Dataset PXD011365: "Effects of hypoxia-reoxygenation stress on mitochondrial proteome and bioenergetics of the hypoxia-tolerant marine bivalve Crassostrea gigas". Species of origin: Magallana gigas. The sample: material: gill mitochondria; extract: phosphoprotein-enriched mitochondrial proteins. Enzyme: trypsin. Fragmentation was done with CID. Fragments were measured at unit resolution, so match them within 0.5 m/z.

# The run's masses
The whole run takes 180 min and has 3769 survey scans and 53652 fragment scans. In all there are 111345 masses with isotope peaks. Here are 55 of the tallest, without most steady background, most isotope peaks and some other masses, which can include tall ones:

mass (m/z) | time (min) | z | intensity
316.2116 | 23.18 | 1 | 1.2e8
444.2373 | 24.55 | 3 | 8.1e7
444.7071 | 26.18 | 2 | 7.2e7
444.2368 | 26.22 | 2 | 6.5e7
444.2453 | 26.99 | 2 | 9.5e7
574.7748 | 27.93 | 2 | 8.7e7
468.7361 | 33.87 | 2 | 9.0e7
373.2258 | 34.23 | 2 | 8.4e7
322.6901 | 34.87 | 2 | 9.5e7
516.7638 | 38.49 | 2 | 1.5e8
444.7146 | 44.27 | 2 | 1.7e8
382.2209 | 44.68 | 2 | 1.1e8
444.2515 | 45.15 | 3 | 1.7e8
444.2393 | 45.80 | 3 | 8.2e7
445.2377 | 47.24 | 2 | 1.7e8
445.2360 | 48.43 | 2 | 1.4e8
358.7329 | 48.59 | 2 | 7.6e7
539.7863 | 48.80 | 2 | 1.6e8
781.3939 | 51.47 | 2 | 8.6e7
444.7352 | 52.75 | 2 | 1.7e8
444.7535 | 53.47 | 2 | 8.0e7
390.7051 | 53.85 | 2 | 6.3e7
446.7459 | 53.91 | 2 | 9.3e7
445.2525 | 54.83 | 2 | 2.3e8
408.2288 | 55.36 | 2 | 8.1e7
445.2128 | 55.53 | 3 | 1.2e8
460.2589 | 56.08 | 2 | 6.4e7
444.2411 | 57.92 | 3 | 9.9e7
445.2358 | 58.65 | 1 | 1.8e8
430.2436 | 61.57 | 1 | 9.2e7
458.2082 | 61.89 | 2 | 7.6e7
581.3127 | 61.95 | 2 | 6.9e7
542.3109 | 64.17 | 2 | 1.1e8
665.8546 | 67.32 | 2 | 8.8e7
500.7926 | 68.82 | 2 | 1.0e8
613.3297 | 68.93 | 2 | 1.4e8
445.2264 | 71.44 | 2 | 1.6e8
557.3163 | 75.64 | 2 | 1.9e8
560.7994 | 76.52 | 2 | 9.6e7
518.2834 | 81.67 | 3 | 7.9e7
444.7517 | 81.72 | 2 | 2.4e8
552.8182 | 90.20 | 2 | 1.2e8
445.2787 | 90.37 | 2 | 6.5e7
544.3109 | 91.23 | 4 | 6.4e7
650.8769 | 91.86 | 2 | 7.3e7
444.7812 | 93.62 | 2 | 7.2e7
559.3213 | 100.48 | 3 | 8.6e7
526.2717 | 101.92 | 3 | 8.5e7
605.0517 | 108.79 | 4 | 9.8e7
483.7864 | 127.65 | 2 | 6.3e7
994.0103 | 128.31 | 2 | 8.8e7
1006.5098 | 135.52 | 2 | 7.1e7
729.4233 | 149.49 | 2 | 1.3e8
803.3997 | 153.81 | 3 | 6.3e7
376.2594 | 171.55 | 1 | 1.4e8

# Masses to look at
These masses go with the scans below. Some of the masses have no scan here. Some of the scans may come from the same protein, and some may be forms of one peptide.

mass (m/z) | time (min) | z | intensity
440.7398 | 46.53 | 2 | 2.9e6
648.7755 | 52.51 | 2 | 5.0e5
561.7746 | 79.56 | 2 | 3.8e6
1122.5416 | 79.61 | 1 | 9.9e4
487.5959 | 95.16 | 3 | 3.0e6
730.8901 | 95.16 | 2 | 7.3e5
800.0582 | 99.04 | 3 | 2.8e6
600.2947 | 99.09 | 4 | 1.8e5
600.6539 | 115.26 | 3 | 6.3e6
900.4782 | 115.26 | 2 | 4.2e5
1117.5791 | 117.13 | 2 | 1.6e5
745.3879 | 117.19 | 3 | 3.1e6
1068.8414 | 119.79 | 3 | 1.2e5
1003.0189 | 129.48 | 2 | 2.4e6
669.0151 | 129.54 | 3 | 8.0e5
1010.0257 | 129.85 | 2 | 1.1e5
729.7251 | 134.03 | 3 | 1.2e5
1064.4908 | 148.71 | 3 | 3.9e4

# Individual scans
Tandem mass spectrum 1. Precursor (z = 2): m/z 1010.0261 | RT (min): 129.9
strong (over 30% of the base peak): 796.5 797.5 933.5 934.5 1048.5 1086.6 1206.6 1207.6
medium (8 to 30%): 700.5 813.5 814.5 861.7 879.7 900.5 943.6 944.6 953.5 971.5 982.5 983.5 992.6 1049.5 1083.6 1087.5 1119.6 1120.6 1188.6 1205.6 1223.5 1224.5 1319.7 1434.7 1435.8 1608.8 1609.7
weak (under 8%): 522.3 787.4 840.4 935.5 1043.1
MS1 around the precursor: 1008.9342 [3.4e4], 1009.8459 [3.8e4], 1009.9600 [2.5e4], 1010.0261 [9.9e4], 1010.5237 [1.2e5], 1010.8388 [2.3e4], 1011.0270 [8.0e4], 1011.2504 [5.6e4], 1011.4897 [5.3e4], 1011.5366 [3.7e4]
Rank 1: LLAIC[Propionamide]DISADPGGSIEFVK, probability 75%
Protein: Alpha-aminoadipic semialdehyde synthase, mitochondrial (CGI_10022642, K1Q1Q9, Magallana gigas), if the peptide is right
Fragment ions: y4+ = 522.3 | y9+ = 933.5 | y10+ = 1048.5 | y11+ = 1119.6 | y12+ = 1206.6 | y13+ = 1319.7 | y14+ = 1434.7 | y15+ = 1608.8 | y16++ = 861.7 | b6+ = 700.5 | b7+ = 813.5 | b8+ = 900.5 | b9+ = 971.5 | b10+ = 1086.6 | y12-H2O+ = 1188.6 | a9+ = 943.6 | b9-H2O+ or y18++ = 953.5 | b7+ isotope = 814.5 | y9+ isotope = 934.5 | y10+ isotope = 1049.5 | b10+ isotope = 1087.5 | y11+ isotope = 1120.6 | y12+ isotope = 1207.6 | y14+ isotope = 1435.8 | y15+ isotope = 1609.7

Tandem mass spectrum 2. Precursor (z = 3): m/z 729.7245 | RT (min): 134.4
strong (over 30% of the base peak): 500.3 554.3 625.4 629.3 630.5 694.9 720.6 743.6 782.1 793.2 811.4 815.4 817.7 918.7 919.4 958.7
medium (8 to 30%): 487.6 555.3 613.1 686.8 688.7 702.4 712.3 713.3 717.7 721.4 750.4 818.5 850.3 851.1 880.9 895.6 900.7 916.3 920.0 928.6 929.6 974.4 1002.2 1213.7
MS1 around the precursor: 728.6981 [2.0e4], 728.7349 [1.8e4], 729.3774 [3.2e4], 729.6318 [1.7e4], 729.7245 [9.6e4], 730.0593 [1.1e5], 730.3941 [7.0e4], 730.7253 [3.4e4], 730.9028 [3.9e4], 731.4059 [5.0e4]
Rank 1: IAPYASVIIN[Deamidated]GIYWAPNAPR, probability 85%
Protein: Alpha-aminoadipic semialdehyde synthase, mitochondrial (CGI_10022642, K1Q1Q9, Magallana gigas)
Fragment ions: y5+ = 554.3 | y6+ = 625.4 | y7+ = 811.4 | y8+ = 974.4 | y11++ = 630.5 | y12++ = 686.8 | y13++ = 743.6 | y14++ = 793.2 | y18++ = 1002.2 | b7+ = 702.4 | b8+ = 815.4 | b9+ = 928.6 | b12+ = 1213.7 | b14++ = 782.1 | b15++ = 817.7 | b18++ = 958.7 | y5+ isotope = 555.3 | b9+ isotope = 929.6

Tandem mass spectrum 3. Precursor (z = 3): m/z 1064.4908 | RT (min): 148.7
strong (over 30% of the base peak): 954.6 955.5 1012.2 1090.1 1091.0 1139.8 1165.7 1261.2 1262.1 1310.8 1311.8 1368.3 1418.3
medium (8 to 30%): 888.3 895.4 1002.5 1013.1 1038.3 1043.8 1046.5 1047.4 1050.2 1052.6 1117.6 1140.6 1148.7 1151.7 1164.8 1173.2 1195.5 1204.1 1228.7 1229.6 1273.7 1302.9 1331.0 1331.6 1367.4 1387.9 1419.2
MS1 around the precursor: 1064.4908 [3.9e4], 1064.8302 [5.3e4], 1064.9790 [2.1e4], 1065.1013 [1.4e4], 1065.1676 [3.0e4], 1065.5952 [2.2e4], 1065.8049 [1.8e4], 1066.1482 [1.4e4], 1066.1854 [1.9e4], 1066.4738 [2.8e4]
Rank 1: EAGVTIVN[Deamidated]EVGVDPGIDHMLAM[Oxidation]EC[Carbamidomethyl]FDEVK, probability 60%; alternatively EAGVTIVN[Deamidated]EVGVDPGIDHM[Oxidation]LAMEC[Carbamidomethyl]FDEVK, probability 25%
Positional isomers that this scan does not fully resolve.
Protein: Alpha-aminoadipic semialdehyde synthase, mitochondrial (CGI_10022642, K1Q1Q9, Magallana gigas)
Fragment ions for the leading candidate: y16++ = 954.6 | y17++ = 1012.2 | y19++ = 1090.1 | y20++ = 1139.8 | y21++ = 1204.1 | y25++ = 1418.3 | y18-H2O++ or b11-H2O+ = 1052.6

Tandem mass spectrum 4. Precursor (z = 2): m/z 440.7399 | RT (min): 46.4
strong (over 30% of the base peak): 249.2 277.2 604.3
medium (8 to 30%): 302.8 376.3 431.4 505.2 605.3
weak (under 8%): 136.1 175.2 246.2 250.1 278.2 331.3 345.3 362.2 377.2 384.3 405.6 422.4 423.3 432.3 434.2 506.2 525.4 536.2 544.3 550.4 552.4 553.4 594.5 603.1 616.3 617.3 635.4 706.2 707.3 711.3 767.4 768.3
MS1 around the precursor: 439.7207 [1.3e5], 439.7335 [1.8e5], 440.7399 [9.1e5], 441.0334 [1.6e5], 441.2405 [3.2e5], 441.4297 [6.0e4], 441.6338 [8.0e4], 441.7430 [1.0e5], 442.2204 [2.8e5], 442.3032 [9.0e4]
Rank 1: LYVC[Carbamidomethyl]VAR, probability 99%
Protein: Alpha-aminoadipic semialdehyde synthase, mitochondrial (CGI_10022642, K1Q1Q9, Magallana gigas)
Fragment ions: y2+ = 246.2 | y3+ = 345.3 | y4+ = 505.2 | y5+ = 604.3 | y5++ = 302.8 | y6+ = 767.4 | y6++ = 384.3 | b2+ = 277.2 | b3+ = 376.3 | b4+ = 536.2 | b5+ = 635.4 | a2+ = 249.2 | Imm-Y = 136.1 | b3+ isotope = 377.2 | y4+ isotope = 506.2 | y5+ isotope = 605.3 | y6+ isotope = 768.3

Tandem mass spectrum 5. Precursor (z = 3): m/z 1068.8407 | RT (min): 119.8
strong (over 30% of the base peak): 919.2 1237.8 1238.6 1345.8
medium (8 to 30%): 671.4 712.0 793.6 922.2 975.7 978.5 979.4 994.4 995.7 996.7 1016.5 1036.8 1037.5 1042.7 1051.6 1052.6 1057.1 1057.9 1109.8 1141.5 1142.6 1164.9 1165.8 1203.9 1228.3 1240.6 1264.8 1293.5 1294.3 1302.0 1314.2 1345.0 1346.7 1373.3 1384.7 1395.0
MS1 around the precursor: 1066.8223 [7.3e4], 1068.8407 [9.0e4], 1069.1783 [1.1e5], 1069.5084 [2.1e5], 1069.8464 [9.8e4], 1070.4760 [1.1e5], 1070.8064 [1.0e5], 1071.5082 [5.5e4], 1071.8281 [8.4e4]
Rank 1: TGSGNVSQGAQEVFQEFPHEYIEPESLPK, probability 90%
Protein: Alpha-aminoadipic semialdehyde synthase, mitochondrial (CGI_10022642, K1Q1Q9, Magallana gigas)
Fragment ions: y11++ = 671.4 | y13++ = 793.6 | y15++ = 922.2 | y16++ = 995.7 | y18++ = 1109.8 | y21++ = 1237.8 | y22++ = 1302.0 | y23++ = 1345.0 | y24++ = 1395.0 | b22++ = 1203.9

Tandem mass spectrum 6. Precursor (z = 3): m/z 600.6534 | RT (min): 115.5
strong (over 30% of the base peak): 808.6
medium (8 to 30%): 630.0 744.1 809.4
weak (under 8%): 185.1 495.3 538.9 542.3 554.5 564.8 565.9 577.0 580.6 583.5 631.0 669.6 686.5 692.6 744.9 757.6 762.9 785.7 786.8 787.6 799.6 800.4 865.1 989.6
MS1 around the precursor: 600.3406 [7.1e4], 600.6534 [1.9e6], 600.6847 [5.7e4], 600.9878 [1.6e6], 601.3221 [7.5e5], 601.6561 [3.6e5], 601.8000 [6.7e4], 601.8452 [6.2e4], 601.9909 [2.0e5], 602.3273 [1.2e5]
Rank 1: AIEDLGLLEEVPMDKK, probability 90%
Protein: Alpha-aminoadipic semialdehyde synthase, mitochondrial (CGI_10022642, K1Q1Q9, Magallana gigas)
Fragment ions: y11++ = 630.0 | y12++ = 686.5 | y13++ = 744.1 | y14++ = 808.6 | y15+++ = 577.0 | y14-H2O++ = 799.6

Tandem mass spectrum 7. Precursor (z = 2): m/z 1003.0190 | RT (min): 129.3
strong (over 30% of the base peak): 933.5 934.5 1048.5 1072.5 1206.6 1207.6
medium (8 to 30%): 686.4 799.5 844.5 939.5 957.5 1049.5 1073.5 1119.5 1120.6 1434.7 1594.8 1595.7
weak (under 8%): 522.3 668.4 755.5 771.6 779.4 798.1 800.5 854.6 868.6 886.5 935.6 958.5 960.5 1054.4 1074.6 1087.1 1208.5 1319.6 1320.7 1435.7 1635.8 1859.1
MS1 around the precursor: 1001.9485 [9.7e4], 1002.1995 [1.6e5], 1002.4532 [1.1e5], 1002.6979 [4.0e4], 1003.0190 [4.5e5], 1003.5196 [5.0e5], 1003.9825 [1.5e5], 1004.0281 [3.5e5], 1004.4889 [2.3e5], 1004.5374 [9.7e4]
Rank 1: LLAIC[Carbamidomethyl]DISADPGGSIEFVK, probability 99%
Protein: Alpha-aminoadipic semialdehyde synthase, mitochondrial (CGI_10022642, K1Q1Q9, Magallana gigas)
Fragment ions: y4+ = 522.3 | y7+ = 779.4 | y9+ = 933.5 | y10+ = 1048.5 | y11+ = 1119.5 | y12+ = 1206.6 | y13+ = 1319.6 | y14+ = 1434.7 | y15+ = 1594.8 | y15++ = 798.1 | y16++ = 854.6 | b6+ = 686.4 | b7+ = 799.5 | b8+ = 886.5 | b9+ = 957.5 | b10+ = 1072.5 | b18+ = 1859.1 | b6-H2O+ = 668.4 | b8-H2O+ = 868.6 | b9-H2O+ = 939.5 | b10-H2O+ = 1054.4 | b7+ isotope = 800.5 | y9+ isotope = 934.5 | b9+ isotope = 958.5 | y10+ isotope = 1049.5 | b10+ isotope = 1073.5 | y11+ isotope = 1120.6 | y12+ isotope = 1207.6 | y13+ isotope = 1320.7 | y14+ isotope = 1435.7 | y15+ isotope = 1595.7

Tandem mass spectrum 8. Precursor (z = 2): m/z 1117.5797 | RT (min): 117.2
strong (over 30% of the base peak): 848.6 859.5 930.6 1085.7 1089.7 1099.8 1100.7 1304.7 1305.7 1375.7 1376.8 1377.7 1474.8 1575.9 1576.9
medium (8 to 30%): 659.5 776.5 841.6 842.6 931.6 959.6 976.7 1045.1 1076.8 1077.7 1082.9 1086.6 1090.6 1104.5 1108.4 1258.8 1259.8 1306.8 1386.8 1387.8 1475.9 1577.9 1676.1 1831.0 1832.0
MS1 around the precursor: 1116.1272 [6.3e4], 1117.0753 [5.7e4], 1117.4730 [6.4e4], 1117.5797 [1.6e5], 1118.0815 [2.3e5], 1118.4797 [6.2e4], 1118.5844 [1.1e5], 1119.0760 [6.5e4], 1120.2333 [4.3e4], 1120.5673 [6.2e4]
Rank 1: SKNTEVTVASQLQSELDSLGK, probability 90%
Protein: Alpha-aminoadipic semialdehyde synthase, mitochondrial (CGI_10022642, K1Q1Q9, Magallana gigas)
Fragment ions: y8+ = 848.6 | y9+ = 976.7 | y10+ = 1089.7 | y12+ = 1304.7 | y13+ = 1375.7 | y14+ = 1474.8 | y15+ = 1575.9 | b6+ = 659.5 | b8+ = 859.5 | b9+ = 930.6 | b12+ = 1258.8 | b13+ = 1386.8 | b17+ = 1831.0 | b8-H2O+ = 841.6 | y9-NH3+ or b18++ = 959.6 | precursor-H2O++ = 1108.4 | b9+ isotope = 931.6 | y10+ isotope = 1090.6 | b12+ isotope = 1259.8 | y12+ isotope = 1305.7 | y13+ isotope = 1376.8 | b13+ isotope = 1387.8 | y14+ isotope = 1475.9 | y15+ isotope = 1576.9 | b17+ isotope = 1832.0

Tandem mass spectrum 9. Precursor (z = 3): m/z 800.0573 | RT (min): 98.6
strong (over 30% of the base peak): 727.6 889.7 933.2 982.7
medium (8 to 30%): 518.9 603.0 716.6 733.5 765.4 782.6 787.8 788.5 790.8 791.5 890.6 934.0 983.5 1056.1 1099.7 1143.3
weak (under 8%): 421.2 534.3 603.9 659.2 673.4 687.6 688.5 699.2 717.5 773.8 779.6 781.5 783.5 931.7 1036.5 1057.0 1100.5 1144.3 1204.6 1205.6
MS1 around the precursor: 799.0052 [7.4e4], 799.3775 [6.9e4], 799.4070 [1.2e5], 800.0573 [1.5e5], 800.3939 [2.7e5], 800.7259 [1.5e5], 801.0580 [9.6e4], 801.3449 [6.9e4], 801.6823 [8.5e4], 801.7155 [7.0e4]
Rank 1: ISSFVSWC[Carbamidomethyl]GGLPAPEHSNSPIR, probability 99%
Protein: Alpha-aminoadipic semialdehyde synthase, mitochondrial (CGI_10022642, K1Q1Q9, Magallana gigas)
Fragment ions: y6+ = 673.4 | y9+ = 1036.5 | y9++ = 518.9 | y11+ = 1204.6 | y11++ = 603.0 | y12++ = 659.2 | y14++ = 716.6 | y16++ = 889.7 | y17++ = 933.2 | y18++ = 982.7 | y20++ = 1099.7 | y20+++ = 733.5 | y21++ = 1143.3 | b5+ = 534.3 | y20-H2O+++ = 727.6 | b20++ or y19++ = 1056.1 | y11+ isotope = 1205.6

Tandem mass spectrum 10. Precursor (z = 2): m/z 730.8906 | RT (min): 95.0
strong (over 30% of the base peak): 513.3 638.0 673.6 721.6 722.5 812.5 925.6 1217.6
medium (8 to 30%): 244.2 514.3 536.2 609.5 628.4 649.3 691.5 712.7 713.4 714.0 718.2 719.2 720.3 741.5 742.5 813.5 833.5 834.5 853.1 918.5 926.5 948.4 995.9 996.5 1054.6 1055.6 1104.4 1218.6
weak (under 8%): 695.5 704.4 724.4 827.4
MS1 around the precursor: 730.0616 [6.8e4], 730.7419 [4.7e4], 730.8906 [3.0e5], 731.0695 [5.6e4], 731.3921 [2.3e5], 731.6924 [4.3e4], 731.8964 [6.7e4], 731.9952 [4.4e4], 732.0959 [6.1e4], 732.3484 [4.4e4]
Rank 1: DAGYEIALDRLPK, probability 99%
Protein: Alpha-aminoadipic semialdehyde synthase, mitochondrial (CGI_10022642, K1Q1Q9, Magallana gigas)
Fragment ions: y4+ = 513.3 | y5+ = 628.4 | y6+ = 741.5 | y7+ = 812.5 | y8+ = 925.6 | y9+ = 1054.6 | y11++ = 638.0 | y12++ = 673.6 | b5+ = 536.2 | b6+ = 649.3 | b7+ = 720.3 | b8+ = 833.5 | b9+ = 948.4 | b10+ = 1104.4 | y6-NH3+ = 724.4 | y2+ or b3+ = 244.2 | y10++ or b11++ = 609.5 | b11+ or y10+ = 1217.6 | precursor-H2O++ = 721.6 | y4+ isotope = 514.3 | y6+ isotope = 742.5 | y7+ isotope = 813.5 | y8+ isotope = 926.5 | y9+ isotope = 1055.6

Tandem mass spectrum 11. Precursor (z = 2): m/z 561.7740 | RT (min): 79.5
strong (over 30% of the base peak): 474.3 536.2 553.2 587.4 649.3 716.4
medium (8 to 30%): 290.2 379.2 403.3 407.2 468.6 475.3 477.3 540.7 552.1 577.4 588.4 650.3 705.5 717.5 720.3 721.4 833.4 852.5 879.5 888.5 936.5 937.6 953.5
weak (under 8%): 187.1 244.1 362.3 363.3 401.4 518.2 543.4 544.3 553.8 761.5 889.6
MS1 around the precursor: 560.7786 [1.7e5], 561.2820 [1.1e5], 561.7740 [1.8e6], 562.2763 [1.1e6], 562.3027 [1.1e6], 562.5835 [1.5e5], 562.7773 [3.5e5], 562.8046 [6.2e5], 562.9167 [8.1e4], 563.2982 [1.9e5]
Relative to scan 10, the neutral mass is about 338.23 Da lighter. Shared peaks include that scan's b5+, b6+, b7+ and b8+. Moved by the same mass: that scan's y5+ to 290.2 (y2+ here), y6+ to 403.3 (y3+ here), y7+ to 474.3 (y4+ here), y8+ to 587.4 (y5+ here), y9+ to 716.4 (y6+ here).
Rank 1: DAGYEIALDR, probability 99%
Protein: Alpha-aminoadipic semialdehyde synthase, mitochondrial (CGI_10022642, K1Q1Q9, Magallana gigas)
Fragment ions: y2+ = 290.2 | y3+ = 403.3 | y4+ = 474.3 | y5+ = 587.4 | y6+ = 716.4 | y7+ = 879.5 | y8+ = 936.5 | b2+ = 187.1 | b3+ = 244.1 | b4+ = 407.2 | b5+ = 536.2 | b6+ = 649.3 | b7+ = 720.3 | b8+ = 833.4 | b5-H2O+ = 518.2 | a4+ = 379.2 | precursor-H2O++ = 553.2 | y4+ isotope = 475.3 | y5+ isotope = 588.4 | b6+ isotope = 650.3 | y6+ isotope = 717.5 | b7+ isotope = 721.4 | y8+ isotope = 937.6

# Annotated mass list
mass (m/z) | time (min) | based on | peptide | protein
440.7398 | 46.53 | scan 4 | LYVC[Carbamidomethyl]VAR | Alpha-aminoadipic semialdehyde synthase, mitochondrial (K1Q1Q9)
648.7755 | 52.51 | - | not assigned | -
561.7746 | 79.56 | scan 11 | DAGYEIALDR | Alpha-aminoadipic semialdehyde synthase, mitochondrial (K1Q1Q9)
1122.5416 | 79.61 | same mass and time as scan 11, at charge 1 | DAGYEIALDR | Alpha-aminoadipic semialdehyde synthase, mitochondrial (K1Q1Q9)
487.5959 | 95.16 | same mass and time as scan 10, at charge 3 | DAGYEIALDRLPK | Alpha-aminoadipic semialdehyde synthase, mitochondrial (K1Q1Q9)
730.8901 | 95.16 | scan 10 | DAGYEIALDRLPK | Alpha-aminoadipic semialdehyde synthase, mitochondrial (K1Q1Q9)
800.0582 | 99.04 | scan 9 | ISSFVSWC[Carbamidomethyl]GGLPAPEHSNSPIR | Alpha-aminoadipic semialdehyde synthase, mitochondrial (K1Q1Q9)
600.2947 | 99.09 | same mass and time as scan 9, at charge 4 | ISSFVSWC[Carbamidomethyl]GGLPAPEHSNSPIR | Alpha-aminoadipic semialdehyde synthase, mitochondrial (K1Q1Q9)
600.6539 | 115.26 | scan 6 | AIEDLGLLEEVPMDKK | Alpha-aminoadipic semialdehyde synthase, mitochondrial (K1Q1Q9)
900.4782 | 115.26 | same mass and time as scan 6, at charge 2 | AIEDLGLLEEVPMDKK | Alpha-aminoadipic semialdehyde synthase, mitochondrial (K1Q1Q9)
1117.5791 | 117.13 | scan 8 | SKNTEVTVASQLQSELDSLGK | Alpha-aminoadipic semialdehyde synthase, mitochondrial (K1Q1Q9)
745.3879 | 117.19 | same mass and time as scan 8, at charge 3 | SKNTEVTVASQLQSELDSLGK | Alpha-aminoadipic semialdehyde synthase, mitochondrial (K1Q1Q9)
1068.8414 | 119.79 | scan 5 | TGSGNVSQGAQEVFQEFPHEYIEPESLPK | Alpha-aminoadipic semialdehyde synthase, mitochondrial (K1Q1Q9)
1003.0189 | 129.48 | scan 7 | LLAIC[Carbamidomethyl]DISADPGGSIEFVK | Alpha-aminoadipic semialdehyde synthase, mitochondrial (K1Q1Q9)
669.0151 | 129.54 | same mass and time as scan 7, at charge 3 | LLAIC[Carbamidomethyl]DISADPGGSIEFVK | Alpha-aminoadipic semialdehyde synthase, mitochondrial (K1Q1Q9)
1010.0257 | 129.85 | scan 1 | LLAIC[Propionamide]DISADPGGSIEFVK (uncertain) | Alpha-aminoadipic semialdehyde synthase, mitochondrial (K1Q1Q9), if the peptide is right
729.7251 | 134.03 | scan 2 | IAPYASVIIN[Deamidated]GIYWAPNAPR | Alpha-aminoadipic semialdehyde synthase, mitochondrial (K1Q1Q9)
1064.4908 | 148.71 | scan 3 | EAGVTIVN[Deamidated]EVGVDPGIDHMLAM[Oxidation]EC[Carbamidomethyl]FDEVK (site uncertain) | Alpha-aminoadipic semialdehyde synthase, mitochondrial (K1Q1Q9)

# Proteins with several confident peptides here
- Scans 2, 3, 4, 5, 6, 7, 8, 9, 10 and 11: 10 peptides of Alpha-aminoadipic semialdehyde synthase, mitochondrial (CGI_10022642, K1Q1Q9, Magallana gigas). These scans cover residues 155-167, 177-205, 215-221, 254-273, 305-323, 484-504, 573-601, 607-628 and 777-792 of its 906 residues. Scan 1 may belong here too.